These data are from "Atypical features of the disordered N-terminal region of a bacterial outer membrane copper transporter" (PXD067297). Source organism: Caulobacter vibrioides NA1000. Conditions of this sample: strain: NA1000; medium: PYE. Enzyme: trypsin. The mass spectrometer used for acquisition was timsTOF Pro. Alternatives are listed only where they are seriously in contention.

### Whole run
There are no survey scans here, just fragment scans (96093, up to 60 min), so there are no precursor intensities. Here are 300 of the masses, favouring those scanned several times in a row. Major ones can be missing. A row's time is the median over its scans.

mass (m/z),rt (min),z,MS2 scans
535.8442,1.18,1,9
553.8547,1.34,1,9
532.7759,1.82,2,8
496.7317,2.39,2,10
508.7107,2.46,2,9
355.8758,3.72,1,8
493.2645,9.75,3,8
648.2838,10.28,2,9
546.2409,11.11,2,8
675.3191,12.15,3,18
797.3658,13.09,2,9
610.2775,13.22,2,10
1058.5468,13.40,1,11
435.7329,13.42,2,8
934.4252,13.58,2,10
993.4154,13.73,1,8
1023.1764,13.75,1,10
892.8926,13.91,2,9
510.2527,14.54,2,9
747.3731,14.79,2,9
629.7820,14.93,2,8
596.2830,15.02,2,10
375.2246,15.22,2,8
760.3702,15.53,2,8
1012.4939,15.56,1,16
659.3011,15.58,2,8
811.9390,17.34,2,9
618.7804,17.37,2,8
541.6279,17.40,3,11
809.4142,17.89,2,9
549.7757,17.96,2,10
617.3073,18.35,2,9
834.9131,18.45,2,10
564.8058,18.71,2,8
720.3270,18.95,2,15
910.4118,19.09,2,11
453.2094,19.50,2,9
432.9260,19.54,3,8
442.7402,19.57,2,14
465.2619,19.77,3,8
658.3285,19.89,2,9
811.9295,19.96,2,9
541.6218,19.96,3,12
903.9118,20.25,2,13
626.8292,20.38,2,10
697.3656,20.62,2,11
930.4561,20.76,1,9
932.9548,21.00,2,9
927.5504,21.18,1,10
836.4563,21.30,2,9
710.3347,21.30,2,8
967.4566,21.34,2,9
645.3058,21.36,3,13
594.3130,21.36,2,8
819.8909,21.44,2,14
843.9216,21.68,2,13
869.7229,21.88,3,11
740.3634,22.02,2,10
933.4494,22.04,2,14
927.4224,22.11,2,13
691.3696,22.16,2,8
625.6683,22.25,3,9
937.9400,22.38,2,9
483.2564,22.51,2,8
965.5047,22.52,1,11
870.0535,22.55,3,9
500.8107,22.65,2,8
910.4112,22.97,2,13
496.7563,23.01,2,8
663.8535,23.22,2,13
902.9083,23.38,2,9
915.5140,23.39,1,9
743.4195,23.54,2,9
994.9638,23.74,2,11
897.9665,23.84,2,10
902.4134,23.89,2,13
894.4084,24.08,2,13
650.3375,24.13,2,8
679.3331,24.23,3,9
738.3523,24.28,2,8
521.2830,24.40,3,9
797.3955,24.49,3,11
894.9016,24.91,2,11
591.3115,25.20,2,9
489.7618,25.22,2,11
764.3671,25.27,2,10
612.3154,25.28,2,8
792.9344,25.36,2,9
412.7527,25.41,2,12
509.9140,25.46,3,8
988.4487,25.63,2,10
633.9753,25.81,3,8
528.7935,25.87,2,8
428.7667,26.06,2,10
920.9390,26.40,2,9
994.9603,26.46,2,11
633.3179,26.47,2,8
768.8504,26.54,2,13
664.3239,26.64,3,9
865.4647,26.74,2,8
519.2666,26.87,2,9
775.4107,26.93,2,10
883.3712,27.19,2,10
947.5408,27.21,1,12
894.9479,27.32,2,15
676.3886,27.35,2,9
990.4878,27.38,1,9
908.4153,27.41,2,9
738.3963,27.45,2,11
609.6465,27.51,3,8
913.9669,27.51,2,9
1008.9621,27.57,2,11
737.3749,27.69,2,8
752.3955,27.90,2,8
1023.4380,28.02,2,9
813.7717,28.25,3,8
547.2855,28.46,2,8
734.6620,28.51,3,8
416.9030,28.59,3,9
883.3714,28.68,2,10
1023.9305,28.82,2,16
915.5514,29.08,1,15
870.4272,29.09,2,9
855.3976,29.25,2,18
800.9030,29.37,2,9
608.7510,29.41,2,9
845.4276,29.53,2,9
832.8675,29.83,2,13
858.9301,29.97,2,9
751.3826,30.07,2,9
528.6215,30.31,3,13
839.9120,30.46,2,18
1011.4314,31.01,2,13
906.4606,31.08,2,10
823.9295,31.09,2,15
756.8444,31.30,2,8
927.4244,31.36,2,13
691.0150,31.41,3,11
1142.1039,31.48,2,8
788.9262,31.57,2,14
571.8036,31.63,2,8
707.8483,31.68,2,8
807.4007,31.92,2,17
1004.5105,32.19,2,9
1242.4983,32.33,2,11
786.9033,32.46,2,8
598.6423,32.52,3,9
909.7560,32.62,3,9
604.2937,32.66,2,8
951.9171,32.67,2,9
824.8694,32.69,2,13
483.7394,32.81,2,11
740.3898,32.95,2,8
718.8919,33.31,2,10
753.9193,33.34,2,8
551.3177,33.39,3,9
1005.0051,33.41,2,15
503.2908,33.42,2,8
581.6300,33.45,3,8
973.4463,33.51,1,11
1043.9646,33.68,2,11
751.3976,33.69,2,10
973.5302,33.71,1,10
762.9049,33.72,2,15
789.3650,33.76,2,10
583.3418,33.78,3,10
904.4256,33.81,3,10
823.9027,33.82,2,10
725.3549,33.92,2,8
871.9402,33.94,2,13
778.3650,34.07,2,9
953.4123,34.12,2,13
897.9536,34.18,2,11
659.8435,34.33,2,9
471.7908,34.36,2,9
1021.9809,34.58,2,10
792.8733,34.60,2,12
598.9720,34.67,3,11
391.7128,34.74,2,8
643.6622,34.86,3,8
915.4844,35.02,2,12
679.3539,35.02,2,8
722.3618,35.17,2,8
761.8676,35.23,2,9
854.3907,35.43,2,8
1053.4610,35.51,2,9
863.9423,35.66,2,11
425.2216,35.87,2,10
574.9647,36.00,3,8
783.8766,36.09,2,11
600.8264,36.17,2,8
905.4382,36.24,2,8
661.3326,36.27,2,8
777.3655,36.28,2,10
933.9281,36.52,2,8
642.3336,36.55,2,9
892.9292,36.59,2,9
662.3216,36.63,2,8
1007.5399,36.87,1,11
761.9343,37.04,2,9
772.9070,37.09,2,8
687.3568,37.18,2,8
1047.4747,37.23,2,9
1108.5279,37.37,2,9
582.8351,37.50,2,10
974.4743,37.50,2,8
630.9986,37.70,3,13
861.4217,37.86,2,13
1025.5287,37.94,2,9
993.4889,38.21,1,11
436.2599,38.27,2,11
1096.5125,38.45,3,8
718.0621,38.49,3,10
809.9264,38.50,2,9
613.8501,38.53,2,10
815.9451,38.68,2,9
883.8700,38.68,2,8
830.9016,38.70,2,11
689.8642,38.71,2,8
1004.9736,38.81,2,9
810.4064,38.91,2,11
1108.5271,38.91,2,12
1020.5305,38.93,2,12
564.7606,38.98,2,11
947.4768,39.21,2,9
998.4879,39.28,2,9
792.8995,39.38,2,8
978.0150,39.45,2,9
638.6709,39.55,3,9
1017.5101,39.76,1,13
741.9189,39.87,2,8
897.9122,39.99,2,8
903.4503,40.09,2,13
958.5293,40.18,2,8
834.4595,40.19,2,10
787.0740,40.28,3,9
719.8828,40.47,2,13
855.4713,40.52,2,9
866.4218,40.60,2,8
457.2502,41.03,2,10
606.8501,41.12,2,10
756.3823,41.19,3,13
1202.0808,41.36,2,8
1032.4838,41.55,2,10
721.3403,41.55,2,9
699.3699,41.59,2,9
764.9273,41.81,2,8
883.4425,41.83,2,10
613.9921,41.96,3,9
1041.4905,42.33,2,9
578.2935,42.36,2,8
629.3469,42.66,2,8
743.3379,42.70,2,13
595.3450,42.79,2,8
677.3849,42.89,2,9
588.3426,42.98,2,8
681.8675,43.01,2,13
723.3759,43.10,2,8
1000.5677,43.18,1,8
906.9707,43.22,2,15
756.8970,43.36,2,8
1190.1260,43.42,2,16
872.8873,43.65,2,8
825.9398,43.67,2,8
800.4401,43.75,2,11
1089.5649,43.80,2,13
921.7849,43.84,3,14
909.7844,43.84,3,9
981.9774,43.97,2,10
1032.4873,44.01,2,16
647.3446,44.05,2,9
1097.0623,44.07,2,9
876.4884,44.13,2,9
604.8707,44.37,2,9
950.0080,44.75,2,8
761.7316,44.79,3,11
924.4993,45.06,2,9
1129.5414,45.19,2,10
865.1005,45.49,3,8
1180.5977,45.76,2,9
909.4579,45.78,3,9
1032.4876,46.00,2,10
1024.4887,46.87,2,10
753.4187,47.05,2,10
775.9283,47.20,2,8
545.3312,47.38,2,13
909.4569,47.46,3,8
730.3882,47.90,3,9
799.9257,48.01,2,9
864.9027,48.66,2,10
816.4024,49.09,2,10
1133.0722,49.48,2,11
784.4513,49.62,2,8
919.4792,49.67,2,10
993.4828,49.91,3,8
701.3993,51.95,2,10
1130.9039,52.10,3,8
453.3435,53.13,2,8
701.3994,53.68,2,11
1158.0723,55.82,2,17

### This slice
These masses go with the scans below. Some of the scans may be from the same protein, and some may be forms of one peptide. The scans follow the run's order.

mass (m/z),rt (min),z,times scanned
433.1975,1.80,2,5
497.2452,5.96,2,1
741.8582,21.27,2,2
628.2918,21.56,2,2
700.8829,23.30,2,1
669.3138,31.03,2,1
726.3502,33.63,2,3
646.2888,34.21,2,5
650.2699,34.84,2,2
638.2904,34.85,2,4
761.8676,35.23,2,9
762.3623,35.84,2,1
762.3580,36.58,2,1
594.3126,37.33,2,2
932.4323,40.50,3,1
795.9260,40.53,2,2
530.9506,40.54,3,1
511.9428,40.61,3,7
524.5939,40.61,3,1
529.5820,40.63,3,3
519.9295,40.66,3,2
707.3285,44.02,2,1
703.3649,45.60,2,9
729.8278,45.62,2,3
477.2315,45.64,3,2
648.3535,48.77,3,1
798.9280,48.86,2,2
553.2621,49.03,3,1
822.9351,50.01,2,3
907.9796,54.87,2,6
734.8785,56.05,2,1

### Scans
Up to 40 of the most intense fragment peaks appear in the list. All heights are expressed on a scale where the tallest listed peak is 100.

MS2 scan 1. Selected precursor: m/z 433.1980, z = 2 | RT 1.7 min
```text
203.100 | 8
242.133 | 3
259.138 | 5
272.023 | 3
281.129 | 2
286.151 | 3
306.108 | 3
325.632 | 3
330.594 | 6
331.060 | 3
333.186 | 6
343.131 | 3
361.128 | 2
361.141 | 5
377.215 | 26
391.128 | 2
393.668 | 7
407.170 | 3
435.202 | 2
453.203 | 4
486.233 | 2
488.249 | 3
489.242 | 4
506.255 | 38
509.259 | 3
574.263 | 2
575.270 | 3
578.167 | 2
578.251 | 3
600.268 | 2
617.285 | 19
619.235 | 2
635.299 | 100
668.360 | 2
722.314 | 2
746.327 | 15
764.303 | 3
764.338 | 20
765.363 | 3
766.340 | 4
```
Candidate: TEEETTR (99%)
Annotated peaks: 635.30 [y5] | 506.26 [y4] | 377.22 [y3] | 764.34 [y6] | 617.29 [y5-H2O] | 746.33 [y6-H2O] | 203.10 [a2] | 259.14 [y2-NH3] | 488.25 [y4-H2O]

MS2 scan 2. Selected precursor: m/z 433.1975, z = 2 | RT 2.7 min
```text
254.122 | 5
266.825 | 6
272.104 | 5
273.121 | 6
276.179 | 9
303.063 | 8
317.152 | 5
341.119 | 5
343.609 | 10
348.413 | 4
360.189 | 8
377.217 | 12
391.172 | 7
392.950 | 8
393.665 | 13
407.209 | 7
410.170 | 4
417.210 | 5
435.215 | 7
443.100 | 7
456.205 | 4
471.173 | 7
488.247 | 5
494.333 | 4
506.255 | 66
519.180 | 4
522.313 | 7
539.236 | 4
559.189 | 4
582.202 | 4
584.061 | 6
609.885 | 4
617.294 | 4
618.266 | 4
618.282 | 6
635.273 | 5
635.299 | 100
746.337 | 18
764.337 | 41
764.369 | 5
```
Same precursor as scan 1. Recurring here: scan 1's y3, y4, y5 and y6.
Candidate: TEEETTR (99%)
Annotated peaks: 635.30 [y5] | 506.26 [y4] | 764.34 [y6] | 746.34 [y6-H2O] | 377.22 [y3] | 360.19 [y3-NH3] | 471.17 [b4-H2O] | 488.25 [y4-H2O] | 618.27 [y5-NH3] | 617.29 [y5-H2O]

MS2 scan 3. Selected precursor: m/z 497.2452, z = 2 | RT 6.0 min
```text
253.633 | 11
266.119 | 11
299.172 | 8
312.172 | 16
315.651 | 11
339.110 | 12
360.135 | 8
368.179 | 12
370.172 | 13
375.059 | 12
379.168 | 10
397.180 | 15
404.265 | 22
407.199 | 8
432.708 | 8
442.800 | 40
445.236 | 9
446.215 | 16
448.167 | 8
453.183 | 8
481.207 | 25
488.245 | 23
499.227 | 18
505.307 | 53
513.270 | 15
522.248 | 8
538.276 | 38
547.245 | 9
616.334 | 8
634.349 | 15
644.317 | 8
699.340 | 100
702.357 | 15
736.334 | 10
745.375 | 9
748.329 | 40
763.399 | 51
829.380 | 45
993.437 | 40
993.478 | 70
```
Compared with scan 1, this peptide measures about 128.09 Da heavier. Shifted by that mass: scan 1's y3 to 505.31 (y4 here), y4 to 634.35 (y5 here), y5 to 763.40 (y6 here).
Candidate: TEEETTRK (98%)
Annotated peaks: 993.48 [parent] | 505.31 [y4] | 763.40 [y6] | 829.38 [b7-H2O] | 488.25 [parent-H2O^2+] | 404.27 [y3] | 634.35 [y5] | 745.38 [y6-H2O] | 616.33 [y5-H2O] | 360.14 [b3]

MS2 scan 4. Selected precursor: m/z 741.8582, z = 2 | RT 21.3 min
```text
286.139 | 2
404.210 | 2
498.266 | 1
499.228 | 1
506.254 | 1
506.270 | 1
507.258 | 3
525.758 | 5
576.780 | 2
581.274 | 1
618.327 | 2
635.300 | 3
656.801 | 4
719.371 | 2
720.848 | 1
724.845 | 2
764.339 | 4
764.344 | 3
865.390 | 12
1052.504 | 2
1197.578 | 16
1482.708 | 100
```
Against scan 1, this peptide measures about 617.32 Da heavier. Shared peaks include that scan's y4, y5 and y6.
Candidate: GIDFK(+57.02)TEEETTR (90%)
Annotated peaks: 1482.71 [parent] | 1197.58 [y9] | 865.39 [y7] | 525.76 [y8^2+] | 656.80 [y10^2+] | 635.30 [y5] | 764.34 [y6] | 286.14 [b3] | 719.37 [b6] | 618.33 [b5] | 506.25 [y4]

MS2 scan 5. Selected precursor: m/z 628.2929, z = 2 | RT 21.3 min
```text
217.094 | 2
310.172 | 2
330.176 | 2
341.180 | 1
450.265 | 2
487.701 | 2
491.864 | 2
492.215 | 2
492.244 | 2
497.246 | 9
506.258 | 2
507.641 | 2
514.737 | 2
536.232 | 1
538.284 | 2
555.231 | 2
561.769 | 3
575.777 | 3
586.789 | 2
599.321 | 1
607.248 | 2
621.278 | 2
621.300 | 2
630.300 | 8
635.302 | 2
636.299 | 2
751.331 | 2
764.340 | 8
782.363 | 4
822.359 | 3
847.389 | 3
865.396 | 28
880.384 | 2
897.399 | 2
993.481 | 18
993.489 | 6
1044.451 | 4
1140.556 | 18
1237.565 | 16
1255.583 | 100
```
Compared with scan 4, the neutral mass is about 227.13 Da lighter. The peaks in common include that scan's y4, y5, y6 and y7. Moved by the same mass: that scan's b6 to 492.24 (b4 here).
Candidate: DFKTEEETTR (99%)
Annotated peaks: 1255.58 [parent] | 865.40 [y7] | 1140.56 [y9] | 993.48 [y8] | 497.25 [y8^2+] | 764.34 [y6] | 561.77 [y9-H2O^2+] | 847.39 [y7-H2O] | 506.26 [y4] | 492.24 [b4] | 635.30 [y5] | 621.28 [b5]

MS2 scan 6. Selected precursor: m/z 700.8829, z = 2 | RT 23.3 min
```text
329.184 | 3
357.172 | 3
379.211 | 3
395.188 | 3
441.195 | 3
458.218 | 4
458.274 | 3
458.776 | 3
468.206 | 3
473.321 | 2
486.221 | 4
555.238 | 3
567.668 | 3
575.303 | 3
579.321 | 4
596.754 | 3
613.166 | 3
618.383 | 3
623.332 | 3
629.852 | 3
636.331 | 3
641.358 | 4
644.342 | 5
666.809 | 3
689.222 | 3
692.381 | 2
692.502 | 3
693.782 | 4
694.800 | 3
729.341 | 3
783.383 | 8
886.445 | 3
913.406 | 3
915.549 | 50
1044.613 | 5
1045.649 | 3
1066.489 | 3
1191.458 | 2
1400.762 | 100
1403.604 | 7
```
Candidate: LGGEEPSIETIKK (45%)
Annotated peaks: 1400.76 [parent] | 915.55 [y8] | 783.38 [b8] | 644.34 [y12^2+] | 1044.61 [y9] | 486.22 [b5] | 618.38 [y5] | 458.78 [y8^2+ isotope] | 458.27 [y8^2+] | 468.21 [b5-H2O] | 357.17 [b4] | 692.38 [parent-NH3^2+]

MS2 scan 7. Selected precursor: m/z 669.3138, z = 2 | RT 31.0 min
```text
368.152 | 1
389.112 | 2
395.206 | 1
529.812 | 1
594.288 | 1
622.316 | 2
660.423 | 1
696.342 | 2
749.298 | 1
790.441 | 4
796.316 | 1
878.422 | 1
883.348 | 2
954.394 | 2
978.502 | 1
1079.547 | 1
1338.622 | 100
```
Candidate: M(+15.99)E(-18.01)TGMSLLNSTR (35%)
Annotated peaks: 790.44 [y7] | 1079.55 [y10] | 978.50 [y9]

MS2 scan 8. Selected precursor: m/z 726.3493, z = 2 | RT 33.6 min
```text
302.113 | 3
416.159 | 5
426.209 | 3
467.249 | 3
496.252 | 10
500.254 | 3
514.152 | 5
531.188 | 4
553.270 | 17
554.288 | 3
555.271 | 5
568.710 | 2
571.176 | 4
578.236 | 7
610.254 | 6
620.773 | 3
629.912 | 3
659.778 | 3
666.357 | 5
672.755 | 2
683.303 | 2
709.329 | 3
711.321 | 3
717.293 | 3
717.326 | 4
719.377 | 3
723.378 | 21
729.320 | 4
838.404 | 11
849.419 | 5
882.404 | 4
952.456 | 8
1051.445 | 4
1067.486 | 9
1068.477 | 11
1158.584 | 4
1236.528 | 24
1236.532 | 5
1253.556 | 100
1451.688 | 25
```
Candidate: VVWDNDGLGASYR (99%)
Annotated peaks: 1253.56 [y11] | 1451.69 [parent] | 1236.53 [y11-NH3] | 723.38 [y7] | 553.27 [y5] | 838.40 [y8] | 496.25 [y4] | 1067.49 [y10] | 952.46 [y9] | 416.16 [int WDN] | 666.36 [y6] | 882.40 [b8-NH3] | 729.32 [b6] | 500.25 [b4] | 302.11 [int WD]

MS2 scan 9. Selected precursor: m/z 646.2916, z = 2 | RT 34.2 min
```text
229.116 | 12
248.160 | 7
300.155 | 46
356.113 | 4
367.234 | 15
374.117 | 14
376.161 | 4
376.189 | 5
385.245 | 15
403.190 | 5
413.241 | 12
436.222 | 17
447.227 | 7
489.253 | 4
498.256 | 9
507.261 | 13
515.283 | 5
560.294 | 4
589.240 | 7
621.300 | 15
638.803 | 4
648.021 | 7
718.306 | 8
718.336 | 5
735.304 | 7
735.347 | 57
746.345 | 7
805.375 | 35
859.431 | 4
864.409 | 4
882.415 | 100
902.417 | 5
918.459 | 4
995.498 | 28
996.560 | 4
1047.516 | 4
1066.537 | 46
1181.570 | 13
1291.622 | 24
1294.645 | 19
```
Candidate: DEEIPADLM(+15.99)DK (90%)
Annotated peaks: 805.38 [y7] | 374.12 [b3] | 403.19 [y7^2+] | 918.46 [y8] | 1047.52 [y9] | 356.11 [b3-H2O]

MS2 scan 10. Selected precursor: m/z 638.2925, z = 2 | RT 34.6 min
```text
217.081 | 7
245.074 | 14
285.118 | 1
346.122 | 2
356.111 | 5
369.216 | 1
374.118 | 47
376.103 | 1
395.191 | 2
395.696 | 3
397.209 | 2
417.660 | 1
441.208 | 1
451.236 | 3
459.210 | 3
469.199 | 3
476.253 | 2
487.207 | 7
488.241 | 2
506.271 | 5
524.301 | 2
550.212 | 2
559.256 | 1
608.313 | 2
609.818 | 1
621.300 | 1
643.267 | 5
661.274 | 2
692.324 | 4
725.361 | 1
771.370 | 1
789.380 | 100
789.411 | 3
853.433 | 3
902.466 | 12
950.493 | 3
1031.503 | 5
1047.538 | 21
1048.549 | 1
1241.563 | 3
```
Relative to scan 9, this peptide measures about 16.00 Da lighter. Recurring here: scan 9's b3. Shifted by that mass, divided by the ion's charge: scan 9's y7 to 789.38, y7^2+ to 395.19, y8 to 902.47, y9 to 1031.50.
Candidate: DEEIPADLMDK (99%)
Annotated peaks: 789.38 [y7] | 374.12 [b3] | 245.07 [b2] | 902.47 [y8] | 217.08 [a2] | 487.21 [b4] | 506.27 [y4] | 1031.50 [y9] | 356.11 [b3-H2O] | 692.32 [y6] | 469.20 [b4-H2O] | 459.21 [a4] | 346.12 [a3] | 397.21 [int IPAD] | 395.19 [y7^2+] | 621.30 [y5] | 771.37 [y7-H2O]

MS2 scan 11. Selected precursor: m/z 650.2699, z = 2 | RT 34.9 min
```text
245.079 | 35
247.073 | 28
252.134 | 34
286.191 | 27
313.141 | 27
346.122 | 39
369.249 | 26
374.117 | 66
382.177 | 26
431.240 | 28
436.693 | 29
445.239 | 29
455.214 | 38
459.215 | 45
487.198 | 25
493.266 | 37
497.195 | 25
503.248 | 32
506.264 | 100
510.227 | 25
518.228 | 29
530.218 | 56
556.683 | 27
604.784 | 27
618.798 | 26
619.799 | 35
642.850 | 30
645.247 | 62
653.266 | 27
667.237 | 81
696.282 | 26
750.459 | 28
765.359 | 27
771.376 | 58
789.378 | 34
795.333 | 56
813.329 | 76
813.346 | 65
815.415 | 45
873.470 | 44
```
Compared with scan 10, this peptide measures about 23.95 Da heavier. Recurring here: scan 10's b2, b3, b4 and y4. Shifted by that mass: scan 10's y5 to 645.25, y7 to 813.35.
Candidate: DEEIPADLMDK and an aluminium ion in place of three protons (+23.958 Da), position not fixed by the fragments (90%)
Annotated peaks: 506.26 [y4] | 374.12 [b3] | 813.35 [y7] | 645.25 [y5] | 795.33 [y7-H2O] | 346.12 [a3] | 245.08 [b2] | 487.20 [b4]

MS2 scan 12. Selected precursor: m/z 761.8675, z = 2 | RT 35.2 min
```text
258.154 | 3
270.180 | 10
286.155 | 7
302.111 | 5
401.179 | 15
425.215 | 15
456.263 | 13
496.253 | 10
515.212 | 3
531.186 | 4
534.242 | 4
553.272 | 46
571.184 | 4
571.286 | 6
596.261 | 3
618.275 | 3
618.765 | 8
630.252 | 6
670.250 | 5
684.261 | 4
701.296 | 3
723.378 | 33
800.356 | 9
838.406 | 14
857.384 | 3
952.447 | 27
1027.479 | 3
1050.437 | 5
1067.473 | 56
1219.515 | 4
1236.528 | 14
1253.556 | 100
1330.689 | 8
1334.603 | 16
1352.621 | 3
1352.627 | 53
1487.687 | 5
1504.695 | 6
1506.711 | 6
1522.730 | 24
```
Relative to scan 8, the neutral mass is about 71.04 Da heavier. Recurring here: scan 8's y4, y5, y7, y8, y9, y10 and y11. Shifted by that mass: scan 8's b4 to 571.29 (b5 here), b6 to 800.36 (b7 here).
Candidate: AVVWDNDGLGASYR (99%)
Annotated peaks: 1253.56 [y11] | 1067.47 [y10] | 553.27 [y5] | 723.38 [y7] | 952.45 [y9] | 1522.73 [parent] | 1334.60 [y12-H2O] | 401.18 [int VWD] | 425.22 [y3] | 838.41 [y8] | 1236.53 [y11-NH3] | 456.26 [b4] | 270.18 [b3] | 496.25 [y4] | 800.36 [b7] | 618.77 [y11-NH3^2+] | 286.16 [int VW] | 571.29 [b5] | 1050.44 [y10-NH3] | 302.11 [int WD] | 534.24 [y10^2+] | 531.19 [int WDND] | 1352.62 [y12] | 857.38 [b8] | 618.28 [y11-H2O^2+] | 1027.48 [b10]

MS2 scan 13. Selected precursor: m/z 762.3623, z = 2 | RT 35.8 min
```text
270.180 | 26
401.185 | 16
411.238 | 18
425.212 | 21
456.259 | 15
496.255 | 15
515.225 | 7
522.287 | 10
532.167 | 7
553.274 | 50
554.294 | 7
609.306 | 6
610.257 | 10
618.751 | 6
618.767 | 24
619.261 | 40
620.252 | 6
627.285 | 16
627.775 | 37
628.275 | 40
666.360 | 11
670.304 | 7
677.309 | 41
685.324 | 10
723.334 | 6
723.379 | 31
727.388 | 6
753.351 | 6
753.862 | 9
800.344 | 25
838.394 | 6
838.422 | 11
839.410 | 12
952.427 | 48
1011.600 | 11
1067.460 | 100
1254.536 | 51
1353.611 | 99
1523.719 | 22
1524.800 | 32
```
Against scan 12, this peptide measures about 0.99 Da heavier. Shared peaks include scan 12's b3, b4, y3, y4, y5, y7 and y8. Shifted by that mass: that scan's y11 to 1254.54, y12 to 1353.61.
Candidate: AVVWDN(+0.98)DGLGASYR (80%)
Annotated peaks: 1353.61 [y12] | 1254.54 [y11] | 553.27 [y5] | 677.31 [y12^2+] | 619.26 [y11-NH3^2+] | 628.28 [y11^2+ isotope] | 627.78 [y11^2+] | 723.38 [y7] | 270.18 [b3] | 618.77 [y11-H2O^2+] | 1523.72 [parent] | 425.21 [y3] | 401.19 [int VWD] | 456.26 [b4] | 496.26 [y4] | 666.36 [y6] | 532.17 [int WDN(+0.98)D] | 838.39 [y8] | 753.35 [parent-H2O^2+]

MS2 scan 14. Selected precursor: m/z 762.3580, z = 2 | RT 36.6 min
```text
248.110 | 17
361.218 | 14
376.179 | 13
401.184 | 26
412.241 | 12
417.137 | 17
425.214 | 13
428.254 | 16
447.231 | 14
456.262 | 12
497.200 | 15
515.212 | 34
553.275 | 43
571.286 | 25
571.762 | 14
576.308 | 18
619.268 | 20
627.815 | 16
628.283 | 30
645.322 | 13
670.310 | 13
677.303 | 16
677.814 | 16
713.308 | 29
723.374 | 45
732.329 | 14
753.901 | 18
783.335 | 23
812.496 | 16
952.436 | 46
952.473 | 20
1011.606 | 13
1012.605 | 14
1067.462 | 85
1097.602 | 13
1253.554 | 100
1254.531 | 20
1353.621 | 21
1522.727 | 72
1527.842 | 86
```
Candidate: AVVWDNDGLGASYR isolated at M+1 (80%)
Annotated peaks: 1253.55 [y11] | 1067.46 [y10] | 1522.73 [parent] | 952.44 [y9] | 723.37 [y7] | 553.28 [y5] | 401.18 [int VWD] | 571.29 [b5] | 783.34 [b7-NH3] | 425.21 [y3] | 456.26 [b4]

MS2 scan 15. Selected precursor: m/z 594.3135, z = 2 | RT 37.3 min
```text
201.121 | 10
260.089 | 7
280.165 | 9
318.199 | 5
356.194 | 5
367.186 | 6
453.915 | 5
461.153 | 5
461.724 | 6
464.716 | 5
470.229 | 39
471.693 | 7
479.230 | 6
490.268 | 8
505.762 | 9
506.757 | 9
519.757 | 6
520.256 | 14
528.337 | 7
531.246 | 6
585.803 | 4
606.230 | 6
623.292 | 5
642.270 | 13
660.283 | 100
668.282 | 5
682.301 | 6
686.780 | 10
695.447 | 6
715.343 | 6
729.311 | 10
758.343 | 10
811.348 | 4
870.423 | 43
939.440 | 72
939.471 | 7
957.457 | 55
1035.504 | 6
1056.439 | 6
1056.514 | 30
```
Candidate: KASDEEPLSVL (98%)
Annotated peaks: 660.28 [b6] | 939.44 [b9-H2O] | 957.46 [b9] | 870.42 [b8] | 470.23 [b9-H2O^2+] | 1056.51 [b10] | 520.26 [b10-NH3^2+] | 642.27 [b6-H2O] | 528.34 [y5] | 519.76 [b10-H2O^2+] | 479.23 [b9^2+] | 531.25 [b5] | 318.20 [y3] | 461.15 [int SDEE] | 585.80 [parent-NH3^2+]

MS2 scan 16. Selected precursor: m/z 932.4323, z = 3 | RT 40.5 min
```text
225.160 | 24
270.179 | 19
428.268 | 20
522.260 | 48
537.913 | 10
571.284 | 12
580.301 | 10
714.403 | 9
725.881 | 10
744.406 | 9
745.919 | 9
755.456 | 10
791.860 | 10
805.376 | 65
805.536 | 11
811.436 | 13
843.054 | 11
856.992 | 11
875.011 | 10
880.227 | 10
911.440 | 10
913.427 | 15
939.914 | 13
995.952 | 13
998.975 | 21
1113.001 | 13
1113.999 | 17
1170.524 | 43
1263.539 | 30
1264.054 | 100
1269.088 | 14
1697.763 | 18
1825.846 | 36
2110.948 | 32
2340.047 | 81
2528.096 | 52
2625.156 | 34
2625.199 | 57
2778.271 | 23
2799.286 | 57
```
Compared with scan 12, this peptide measures about 1272.55 Da heavier. Shared peaks include that scan's b3 and b5. Moved by the same mass, divided by the ion's charge: scan 12's y3 to 1697.76 (y14 here), y5 to 1825.85 (y16 here), y8 to 2110.95 (y19 here), y10 to 2340.05 (y21 here), y10^2+ to 1170.52 (y21^2+ here).
Candidate: AVVWDNDGLGASYRDEEIPADLM(+15.99)DK (90%)
Annotated peaks: 2340.05 [y21] | 805.38 [y7] | 522.26 [y4] | 1170.52 [y21^2+] | 1825.85 [y16] | 2625.16 [y23] | 2110.95 [y19] | 1263.54 [y22^2+] | 270.18 [b3] | 1697.76 [y14] | 913.43 [y16^2+] | 995.95 [b18^2+] | 1113.00 [y20^2+] | 571.28 [b5]

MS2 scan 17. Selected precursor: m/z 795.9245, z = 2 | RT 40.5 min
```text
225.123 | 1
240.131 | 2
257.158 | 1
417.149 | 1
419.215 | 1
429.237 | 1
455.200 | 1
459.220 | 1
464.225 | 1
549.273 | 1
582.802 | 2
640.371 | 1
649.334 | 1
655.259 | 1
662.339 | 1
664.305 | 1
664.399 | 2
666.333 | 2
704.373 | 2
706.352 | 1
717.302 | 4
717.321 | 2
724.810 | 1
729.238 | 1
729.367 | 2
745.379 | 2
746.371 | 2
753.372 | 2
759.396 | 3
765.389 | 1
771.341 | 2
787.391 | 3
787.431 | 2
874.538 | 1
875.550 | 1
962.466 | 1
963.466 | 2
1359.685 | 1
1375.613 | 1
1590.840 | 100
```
Candidate: K(+57.02)ASDEEPLSVLAFK (35%)
Annotated peaks: 1590.84 [parent] | 717.30 [b6] | 240.13 [b2-NH3] | 664.40 [y6] | 874.54 [y8] | 464.23 [b8^2+] | 649.33 [b12^2+] | 257.16 [b2] | 459.22 [b4]

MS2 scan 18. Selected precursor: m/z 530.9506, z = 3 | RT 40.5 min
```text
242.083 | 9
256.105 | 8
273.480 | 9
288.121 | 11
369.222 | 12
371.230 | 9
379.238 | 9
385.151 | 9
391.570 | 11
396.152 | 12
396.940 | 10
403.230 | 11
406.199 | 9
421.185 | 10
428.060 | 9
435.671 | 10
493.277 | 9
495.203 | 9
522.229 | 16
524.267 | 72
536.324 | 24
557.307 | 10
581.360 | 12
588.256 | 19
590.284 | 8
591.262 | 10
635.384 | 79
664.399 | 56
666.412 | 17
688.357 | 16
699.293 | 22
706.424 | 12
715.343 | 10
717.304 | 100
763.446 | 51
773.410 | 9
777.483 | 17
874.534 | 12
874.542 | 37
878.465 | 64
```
Candidate: K(+57.02)ASDEEPLSVLAFK (30%)
Annotated peaks: 717.30 [b6] | 664.40 [y6] | 874.54 [y8] | 699.29 [b6-H2O] | 588.26 [b5] | 777.48 [y7] | 581.36 [int PLSVLA] | 371.23 [int SVLA]

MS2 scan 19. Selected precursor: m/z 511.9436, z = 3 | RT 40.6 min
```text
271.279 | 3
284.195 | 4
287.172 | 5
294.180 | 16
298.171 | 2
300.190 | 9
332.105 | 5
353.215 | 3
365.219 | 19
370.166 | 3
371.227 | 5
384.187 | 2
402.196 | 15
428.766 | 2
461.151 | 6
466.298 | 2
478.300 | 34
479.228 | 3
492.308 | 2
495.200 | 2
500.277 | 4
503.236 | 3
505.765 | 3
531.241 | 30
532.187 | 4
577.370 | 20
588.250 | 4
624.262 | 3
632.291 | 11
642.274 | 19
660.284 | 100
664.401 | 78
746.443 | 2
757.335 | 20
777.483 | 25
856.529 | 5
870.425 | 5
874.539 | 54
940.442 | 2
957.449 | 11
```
Relative to scan 15, this peptide measures about 346.20 Da heavier. Recurring here: that scan's b5, b6, b8, b9 and b9^2+. Moved by the same mass: that scan's y3 to 664.40 (y6 here), y5 to 874.54 (y8 here).
Candidate: KASDEEPLSVLAFK (99%)
Annotated peaks: 660.28 [b6] | 664.40 [y6] | 874.54 [y8] | 478.30 [y4] | 531.24 [b5] | 777.48 [y7] | 577.37 [y5] | 757.34 [b7] | 365.22 [y3] | 642.27 [b6-H2O] | 294.18 [y2] | 402.20 [b4] | 632.29 [a6] | 957.45 [b9] | 300.19 [int LSV] | 461.15 [int SDEE] | 371.23 [int SVLA] | 287.17 [b3] | 856.53 [y8-H2O] | 870.43 [b8] | 284.20 [int VLA] | 479.23 [b9^2+] | 370.17 [b7-H2O^2+] | 428.77 [y8-H2O^2+] | 384.19 [b4-H2O]

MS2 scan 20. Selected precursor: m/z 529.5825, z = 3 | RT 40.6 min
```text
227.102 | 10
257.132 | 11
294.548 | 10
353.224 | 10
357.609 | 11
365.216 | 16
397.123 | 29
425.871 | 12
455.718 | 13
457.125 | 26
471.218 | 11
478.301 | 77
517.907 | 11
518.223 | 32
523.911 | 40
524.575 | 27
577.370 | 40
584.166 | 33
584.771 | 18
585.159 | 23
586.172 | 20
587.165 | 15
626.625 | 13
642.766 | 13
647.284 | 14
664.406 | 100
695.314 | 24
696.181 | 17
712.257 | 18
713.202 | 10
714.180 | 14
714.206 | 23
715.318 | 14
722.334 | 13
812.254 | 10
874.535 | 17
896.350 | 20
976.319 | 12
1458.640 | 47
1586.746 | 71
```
Against scan 19, the neutral mass is about 52.92 Da heavier. The peaks in common include scan 19's y3, y4, y5, y6 and y8. Moved by the same mass: scan 19's b6 to 713.20.
Candidate: KASDEEPLSVLAFK plus an iron(III) ion in place of three protons (+52.911 Da), site not determined (90%)
Annotated peaks: 664.41 [y6] | 478.30 [y4] | 1458.64 [y13] | 523.91 [parent-NH3^3+] | 577.37 [y5] | 696.18 [b6-NH3] | 874.54 [y8] | 365.22 [y3] | 647.28 [b12^2+] | 713.20 [b6] | 227.10 [int EP]

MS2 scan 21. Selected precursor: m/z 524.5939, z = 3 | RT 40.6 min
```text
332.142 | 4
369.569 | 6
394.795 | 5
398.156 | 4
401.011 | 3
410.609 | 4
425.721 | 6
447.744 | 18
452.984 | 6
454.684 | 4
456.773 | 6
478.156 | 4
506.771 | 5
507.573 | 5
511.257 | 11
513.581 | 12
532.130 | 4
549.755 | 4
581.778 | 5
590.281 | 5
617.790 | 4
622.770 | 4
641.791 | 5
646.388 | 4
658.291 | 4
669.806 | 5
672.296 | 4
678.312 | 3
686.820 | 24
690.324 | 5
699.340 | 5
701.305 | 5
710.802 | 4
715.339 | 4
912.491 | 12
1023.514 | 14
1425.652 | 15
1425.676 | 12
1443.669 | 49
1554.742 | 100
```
Candidate: none found

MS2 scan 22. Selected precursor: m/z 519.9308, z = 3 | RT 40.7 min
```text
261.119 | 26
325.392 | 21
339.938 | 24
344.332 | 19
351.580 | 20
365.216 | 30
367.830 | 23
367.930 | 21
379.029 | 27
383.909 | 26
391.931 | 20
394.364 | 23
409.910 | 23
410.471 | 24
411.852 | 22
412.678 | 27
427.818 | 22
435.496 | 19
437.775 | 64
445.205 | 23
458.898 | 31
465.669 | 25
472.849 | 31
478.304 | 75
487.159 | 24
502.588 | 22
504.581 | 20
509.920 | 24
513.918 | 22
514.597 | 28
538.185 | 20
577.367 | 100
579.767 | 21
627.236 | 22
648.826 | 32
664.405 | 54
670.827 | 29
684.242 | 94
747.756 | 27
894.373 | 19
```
Candidate: KASDEEPLSVLAFK + an aluminium ion in place of three protons (+23.958 Da) (site open) (40%)
Annotated peaks: 577.37 [y5] | 684.24 [b6] | 478.30 [y4] | 437.78 [y8^2+] | 664.41 [y6] | 365.22 [y3] | 670.83 [y12-H2O^2+] | 513.92 [parent-H2O^3+] | 894.37 [b8]

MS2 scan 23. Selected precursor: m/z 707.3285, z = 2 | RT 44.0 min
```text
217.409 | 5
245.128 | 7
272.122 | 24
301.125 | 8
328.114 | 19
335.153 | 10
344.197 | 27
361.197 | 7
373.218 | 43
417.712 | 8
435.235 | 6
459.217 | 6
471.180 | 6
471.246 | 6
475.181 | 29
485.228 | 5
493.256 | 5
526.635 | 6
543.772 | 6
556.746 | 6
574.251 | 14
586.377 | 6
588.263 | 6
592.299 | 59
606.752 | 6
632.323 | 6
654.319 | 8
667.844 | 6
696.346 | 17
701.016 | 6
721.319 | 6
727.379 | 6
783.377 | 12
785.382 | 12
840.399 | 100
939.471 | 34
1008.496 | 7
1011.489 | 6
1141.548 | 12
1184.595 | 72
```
Candidate: DDPFVGSLTFC(+57.02)R (99%)
Annotated peaks: 840.40 [y7] | 592.30 [y10^2+] | 939.47 [y8] | 475.18 [b4] | 344.20 [int PFV] | 328.11 [b3] | 696.35 [y5] | 574.25 [b5] | 783.38 [y6] | 335.15 [y2] | 245.13 [int PF] | 543.77 [y9^2+]

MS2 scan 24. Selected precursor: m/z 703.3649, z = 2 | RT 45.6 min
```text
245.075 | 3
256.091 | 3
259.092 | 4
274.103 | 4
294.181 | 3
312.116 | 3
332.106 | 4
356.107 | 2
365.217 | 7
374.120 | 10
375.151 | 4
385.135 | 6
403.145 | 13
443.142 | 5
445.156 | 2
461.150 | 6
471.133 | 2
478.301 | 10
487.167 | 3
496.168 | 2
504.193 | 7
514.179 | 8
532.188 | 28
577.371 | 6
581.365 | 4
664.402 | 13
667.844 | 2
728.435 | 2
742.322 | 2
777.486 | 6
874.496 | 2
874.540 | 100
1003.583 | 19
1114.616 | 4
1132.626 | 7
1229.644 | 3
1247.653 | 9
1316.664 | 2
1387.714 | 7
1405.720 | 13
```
Against scan 19, the neutral mass is about 128.09 Da lighter. The peaks in common include scan 19's y2, y3, y4, y5, y6, y7 and y8. Shifted by that mass: scan 19's b4 to 274.10 (b3 here), b5 to 403.15 (b4 here), b6 to 532.19 (b5 here), b8 to 742.32 (b7 here).
Candidate: ASDEEPLSVLAFK (99%)
Annotated peaks: 874.54 [y8] | 532.19 [b5] | 1003.58 [y9] | 664.40 [y6] | 1405.72 [parent] | 403.15 [b4] | 374.12 [int DEE] | 478.30 [y4] | 1247.65 [y11] | 514.18 [b5-H2O] | 504.19 [a5] | 365.22 [y3] | 1132.63 [y10] | 461.15 [int SDEE] | 385.14 [b4-H2O] | 577.37 [y5] | 777.49 [y7] | 375.15 [a4] | 259.09 [int EE] | 581.37 [int PLSVLA] | 332.11 [int SDE] | 1114.62 [y10-H2O] | 274.10 [b3] | 245.08 [int DE] | 294.18 [y2] | 256.09 [b3-H2O] | 1229.64 [y11-H2O] | 356.11 [int DEE-H2O] | 1316.66 [y12-H2O] | 742.32 [b7] | 667.84 [y12^2+]

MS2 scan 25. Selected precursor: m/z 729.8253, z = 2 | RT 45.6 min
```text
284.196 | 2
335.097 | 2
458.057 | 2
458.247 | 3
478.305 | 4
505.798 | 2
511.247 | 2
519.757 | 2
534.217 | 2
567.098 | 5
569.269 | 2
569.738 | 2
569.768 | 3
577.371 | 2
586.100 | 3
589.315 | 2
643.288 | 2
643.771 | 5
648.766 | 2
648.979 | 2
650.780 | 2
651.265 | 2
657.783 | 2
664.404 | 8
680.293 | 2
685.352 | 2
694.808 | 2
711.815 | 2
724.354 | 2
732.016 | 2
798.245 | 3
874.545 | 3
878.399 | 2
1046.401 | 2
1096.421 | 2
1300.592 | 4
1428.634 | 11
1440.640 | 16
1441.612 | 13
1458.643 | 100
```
Candidate: ASDEEPLSVLAFK + an iron(III) ion in place of three protons (+52.911 Da) (site open) (40%)
Annotated peaks: 1458.64 [parent] | 664.40 [y6] | 567.10 [b5-H2O] | 478.31 [y4] | 874.55 [y8] | 650.78 [y11^2+] | 577.37 [y5]

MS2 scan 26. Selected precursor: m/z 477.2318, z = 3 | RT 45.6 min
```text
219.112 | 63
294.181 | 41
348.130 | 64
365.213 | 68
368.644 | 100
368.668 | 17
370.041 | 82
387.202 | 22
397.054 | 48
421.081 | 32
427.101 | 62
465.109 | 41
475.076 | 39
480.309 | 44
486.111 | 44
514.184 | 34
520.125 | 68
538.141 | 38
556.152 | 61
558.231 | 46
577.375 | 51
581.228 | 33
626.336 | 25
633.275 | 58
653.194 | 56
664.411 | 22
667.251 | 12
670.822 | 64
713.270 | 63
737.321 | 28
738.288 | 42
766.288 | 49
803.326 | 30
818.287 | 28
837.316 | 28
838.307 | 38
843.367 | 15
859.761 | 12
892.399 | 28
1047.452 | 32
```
Against scan 24, the neutral mass is about 23.96 Da heavier. Shared peaks include scan 24's y2, y3, y5 and y6. Moved by the same mass: that scan's b4 to 427.10, b5 to 556.15, b7 to 766.29.
Candidate: ASDEEPLSVLAFK with an aluminium ion in place of three protons (+23.958 Da); the site is not settled (90%)
Annotated peaks: 365.21 [y3] | 670.82 [y12-H2O^2+] | 427.10 [b4] | 556.15 [b5] | 653.19 [b6] | 577.38 [y5] | 766.29 [b7] | 738.29 [a7] | 294.18 [y2] | 538.14 [b5-H2O] | 1047.45 [b10-H2O] | 664.41 [y6]

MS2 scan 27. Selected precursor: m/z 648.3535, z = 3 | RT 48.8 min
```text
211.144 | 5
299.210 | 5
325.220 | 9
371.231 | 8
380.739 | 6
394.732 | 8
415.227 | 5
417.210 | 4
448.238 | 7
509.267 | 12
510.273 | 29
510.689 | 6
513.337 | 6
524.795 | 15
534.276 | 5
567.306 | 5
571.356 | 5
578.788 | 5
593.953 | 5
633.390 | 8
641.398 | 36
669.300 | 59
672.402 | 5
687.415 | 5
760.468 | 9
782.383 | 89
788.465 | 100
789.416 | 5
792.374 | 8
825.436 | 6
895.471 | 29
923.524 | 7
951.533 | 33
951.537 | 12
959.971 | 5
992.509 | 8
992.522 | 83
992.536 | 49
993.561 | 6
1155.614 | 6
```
Candidate: KAVLTGAFYPILC(+57.02)GSAFK (99%)
Annotated peaks: 788.47 [b8] | 782.38 [y7] | 992.52 [y9] | 669.30 [y6] | 641.40 [b7] | 951.53 [b9] | 895.47 [y8] | 524.80 [b10^2+] | 509.27 [y5] | 760.47 [a8] | 371.23 [int VLTG] | 394.73 [b8^2+] | 448.24 [y8^2+] | 513.34 [b5] | 825.44 [b16^2+] | 211.14 [int PI] | 299.21 [b3]

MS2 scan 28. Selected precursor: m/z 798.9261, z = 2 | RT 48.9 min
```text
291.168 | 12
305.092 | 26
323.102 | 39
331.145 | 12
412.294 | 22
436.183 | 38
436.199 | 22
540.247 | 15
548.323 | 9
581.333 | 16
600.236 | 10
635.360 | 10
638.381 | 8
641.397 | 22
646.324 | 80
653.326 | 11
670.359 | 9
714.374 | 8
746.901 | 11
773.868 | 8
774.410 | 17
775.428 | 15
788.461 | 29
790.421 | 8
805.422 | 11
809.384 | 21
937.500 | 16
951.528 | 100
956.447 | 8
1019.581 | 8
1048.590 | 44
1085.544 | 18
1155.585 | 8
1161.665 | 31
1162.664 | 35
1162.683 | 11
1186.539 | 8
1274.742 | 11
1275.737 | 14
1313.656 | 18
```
Relative to scan 27, this peptide measures about 346.20 Da lighter. The peaks in common include that scan's b7, b8 and b9. Moved by the same mass: that scan's y6 to 323.10 (y3 here), y7 to 436.18 (y4 here), y9 to 646.32 (y6 here).
Candidate: KAVLTGAFYPILC(+57.02)GS (99%)
Annotated peaks: 951.53 [b9] | 646.32 [y6] | 1048.59 [b10] | 323.10 [y3] | 436.18 [y4] | 1162.66 [b11 isotope] | 1161.67 [b11] | 788.46 [b8] | 305.09 [y3-H2O] | 641.40 [b7] | 412.29 [b4] | 809.38 [y7] | 581.33 [b11^2+] | 1275.74 [b12 isotope] | 331.15 [int LC(+57.02)G] | 1274.74 [b12] | 790.42 [parent-NH3^2+] | 956.45 [y8]

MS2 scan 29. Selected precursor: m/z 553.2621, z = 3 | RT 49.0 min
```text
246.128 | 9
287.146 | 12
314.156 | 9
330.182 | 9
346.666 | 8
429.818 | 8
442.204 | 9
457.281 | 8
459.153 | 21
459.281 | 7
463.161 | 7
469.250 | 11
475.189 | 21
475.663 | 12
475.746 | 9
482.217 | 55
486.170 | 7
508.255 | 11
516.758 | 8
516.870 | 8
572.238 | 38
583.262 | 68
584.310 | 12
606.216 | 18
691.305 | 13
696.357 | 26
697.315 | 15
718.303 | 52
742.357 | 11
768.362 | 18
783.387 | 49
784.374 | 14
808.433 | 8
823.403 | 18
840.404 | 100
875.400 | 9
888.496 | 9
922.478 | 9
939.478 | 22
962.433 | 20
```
Compared with scan 23, this peptide measures about 244.12 Da heavier. Recurring here: that scan's y5, y6, y7 and y8. Moved by the same mass: that scan's b3 to 572.24 (b5 here).
Candidate: IMDDPFVGSLTFC(+57.02)R (99%)
Annotated peaks: 840.40 [y7] | 583.26 [y4] | 482.22 [y3] | 783.39 [y6] | 572.24 [b5] | 696.36 [y5] | 939.48 [y8] | 459.15 [int MDDP] | 475.19 [b4] | 962.43 [b9] | 875.40 [b8]

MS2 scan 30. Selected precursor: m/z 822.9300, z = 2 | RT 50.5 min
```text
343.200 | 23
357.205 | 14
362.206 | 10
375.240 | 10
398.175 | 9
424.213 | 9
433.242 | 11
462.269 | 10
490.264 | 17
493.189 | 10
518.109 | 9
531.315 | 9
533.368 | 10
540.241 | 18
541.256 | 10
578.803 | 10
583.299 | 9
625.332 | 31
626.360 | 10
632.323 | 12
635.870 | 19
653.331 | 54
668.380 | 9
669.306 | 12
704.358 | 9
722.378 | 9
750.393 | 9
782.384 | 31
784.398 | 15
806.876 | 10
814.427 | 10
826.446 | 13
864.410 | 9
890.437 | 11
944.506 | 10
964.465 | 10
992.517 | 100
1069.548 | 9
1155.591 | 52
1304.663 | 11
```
Compared with scan 27, this peptide measures about 298.19 Da lighter. Recurring here: that scan's y6, y7 and y9. Moved by the same mass: scan 27's b7 to 343.20 (b4 here), b8 to 490.26 (b5 here), b9 to 653.33 (b6 here).
Candidate: LTGAFYPILC(+57.02)GSAFK (90%)
Annotated peaks: 992.52 [y9] | 653.33 [b6] | 1155.59 [y10] | 782.38 [y7] | 625.33 [a6] | 343.20 [b4] | 490.26 [b5] | 669.31 [y6] | 814.43 [parent-NH3^2+] | 462.27 [a5] | 750.39 [b7]

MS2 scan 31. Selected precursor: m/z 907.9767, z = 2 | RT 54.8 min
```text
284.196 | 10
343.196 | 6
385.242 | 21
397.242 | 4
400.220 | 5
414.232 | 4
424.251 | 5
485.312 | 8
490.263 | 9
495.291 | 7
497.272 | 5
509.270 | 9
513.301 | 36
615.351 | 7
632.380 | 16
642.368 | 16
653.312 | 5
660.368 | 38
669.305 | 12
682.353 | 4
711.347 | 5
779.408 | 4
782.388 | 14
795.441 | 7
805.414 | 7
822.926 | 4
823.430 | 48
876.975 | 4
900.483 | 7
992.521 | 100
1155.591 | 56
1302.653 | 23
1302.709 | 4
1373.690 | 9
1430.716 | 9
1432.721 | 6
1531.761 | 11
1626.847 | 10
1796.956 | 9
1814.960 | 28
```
Against scan 27, this peptide measures about 128.10 Da lighter. Shared peaks include that scan's y5, y6, y7 and y9. Shifted by that mass: scan 27's b5 to 385.24 (b4 here), b7 to 513.30 (b6 here), b8 to 660.37 (b7 here), b9 to 823.43 (b8 here).
Candidate: AVLTGAFYPILC(+57.02)GSAFK (99%)
Annotated peaks: 992.52 [y9] | 1155.59 [y10] | 823.43 [b8] | 660.37 [b7] | 513.30 [b6] | 1302.65 [y11] | 385.24 [b4] | 642.37 [b7-H2O] | 632.38 [a7] | 782.39 [y7] | 669.31 [y6] | 1531.76 [y14] | 1626.85 [y15-H2O] | 284.20 [b3] | 509.27 [y5] | 1373.69 [y12] | 1430.72 [y13] | 495.29 [b6-H2O] | 805.41 [b8-H2O] | 795.44 [a8] | 1432.72 [b14-H2O] | 343.20 [int LTGA] | 424.25 [b5-H2O] | 822.93 [y15^2+]

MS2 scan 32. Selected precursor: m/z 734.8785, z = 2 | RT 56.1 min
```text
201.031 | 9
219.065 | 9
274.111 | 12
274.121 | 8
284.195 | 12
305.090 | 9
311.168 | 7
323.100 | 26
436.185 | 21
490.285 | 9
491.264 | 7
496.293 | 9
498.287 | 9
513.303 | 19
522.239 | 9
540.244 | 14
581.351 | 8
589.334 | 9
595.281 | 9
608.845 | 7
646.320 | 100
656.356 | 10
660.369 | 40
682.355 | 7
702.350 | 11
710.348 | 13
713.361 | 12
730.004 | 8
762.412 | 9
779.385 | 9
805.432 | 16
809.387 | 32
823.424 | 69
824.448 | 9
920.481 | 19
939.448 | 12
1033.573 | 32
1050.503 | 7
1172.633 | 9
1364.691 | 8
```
Relative to scan 28, the neutral mass is about 128.10 Da lighter. The peaks in common include that scan's y3, y4, y6 and y7. Shifted by that mass: scan 28's b4 to 284.20 (b3 here), b7 to 513.30 (b6 here), b8 to 660.37 (b7 here), b9 to 823.42 (b8 here), b10 to 920.48 (b9 here).
Candidate: AVLTGAFYPILC(+57.02)GS (99%)
Annotated peaks: 646.32 [y6] | 823.42 [b8] | 660.37 [b7] | 1033.57 [b10] | 809.39 [y7] | 323.10 [y3] | 436.19 [y4] | 513.30 [b6] | 920.48 [b9] | 805.43 [b8-H2O] | 284.20 [b3] | 305.09 [y3-H2O] | 274.12 [int LC(+57.02)]

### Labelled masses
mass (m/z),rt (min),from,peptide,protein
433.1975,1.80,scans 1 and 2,TEEETTR,fusA
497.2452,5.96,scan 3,TEEETTRK,fusA
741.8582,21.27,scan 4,GIDFK(+57.02)TEEETTR,fusA
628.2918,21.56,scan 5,DFKTEEETTR,fusA
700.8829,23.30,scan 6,LGGEEPSIETIKK (only a guess),"fusA, if the peptide is right"
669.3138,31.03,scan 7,M(+15.99)E(-18.01)TGMSLLNSTR (only a guess),"fusA, if the peptide is right"
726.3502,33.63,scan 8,VVWDNDGLGASYR,fusA
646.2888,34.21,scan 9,DEEIPADLM(+15.99)DK,fusA
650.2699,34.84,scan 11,DEEIPADLMDK with an aluminium ion in place of three protons (+23.958 Da); the site is not settled,fusA
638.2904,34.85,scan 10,DEEIPADLMDK,fusA
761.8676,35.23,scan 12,AVVWDNDGLGASYR,fusA
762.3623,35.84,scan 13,AVVWDN(+0.98)DGLGASYR (uncertain),"fusA, if the peptide is right"
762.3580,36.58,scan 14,AVVWDNDGLGASYR isolated at M+1 (uncertain),"fusA, if the peptide is right"
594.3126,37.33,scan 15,KASDEEPLSVL,fusA
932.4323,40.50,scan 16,AVVWDNDGLGASYRDEEIPADLM(+15.99)DK,fusA
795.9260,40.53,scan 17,K(+57.02)ASDEEPLSVLAFK (only a guess),"fusA, if the peptide is right"
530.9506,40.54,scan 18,K(+57.02)ASDEEPLSVLAFK (only a guess),"fusA, if the peptide is right"
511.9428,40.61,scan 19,KASDEEPLSVLAFK,fusA
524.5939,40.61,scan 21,unknown,-
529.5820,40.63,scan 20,"KASDEEPLSVLAFK and an iron(III) ion in place of three protons (+52.911 Da), position not fixed by the fragments",fusA
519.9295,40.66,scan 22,"KASDEEPLSVLAFK plus an aluminium ion in place of three protons (+23.958 Da), site not determined (only a guess)","fusA, if the peptide is right"
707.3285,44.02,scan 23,DDPFVGSLTFC(+57.02)R,fusA
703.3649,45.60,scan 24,ASDEEPLSVLAFK,fusA
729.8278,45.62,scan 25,ASDEEPLSVLAFK + an iron(III) ion in place of three protons (+52.911 Da) (site open) (only a guess),"fusA, if the peptide is right"
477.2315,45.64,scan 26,"ASDEEPLSVLAFK, carrying an aluminium ion in place of three protons (+23.958 Da) at an undetermined site",fusA
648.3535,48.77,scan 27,KAVLTGAFYPILC(+57.02)GSAFK,fusA
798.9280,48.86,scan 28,KAVLTGAFYPILC(+57.02)GS,fusA
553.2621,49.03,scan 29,IMDDPFVGSLTFC(+57.02)R,fusA
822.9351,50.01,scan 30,LTGAFYPILC(+57.02)GSAFK,fusA
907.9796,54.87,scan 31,AVLTGAFYPILC(+57.02)GSAFK,fusA
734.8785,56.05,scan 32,AVLTGAFYPILC(+57.02)GS,fusA

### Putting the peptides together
- Scans 1, 2, 3, 4, 5, 8, 9, 10, 11, 12, 15, 16, 19, 20, 23, 24, 26, 27, 28, 29, 30, 31 and 32: 18 peptides of Elongation factor G (fusA, B8H414). These scans cover residues 183-207, 247-264 and 290-329 of its 692 residues. Scans 6, 7, 13, 14, 17, 18, 22 and 25 may belong here too.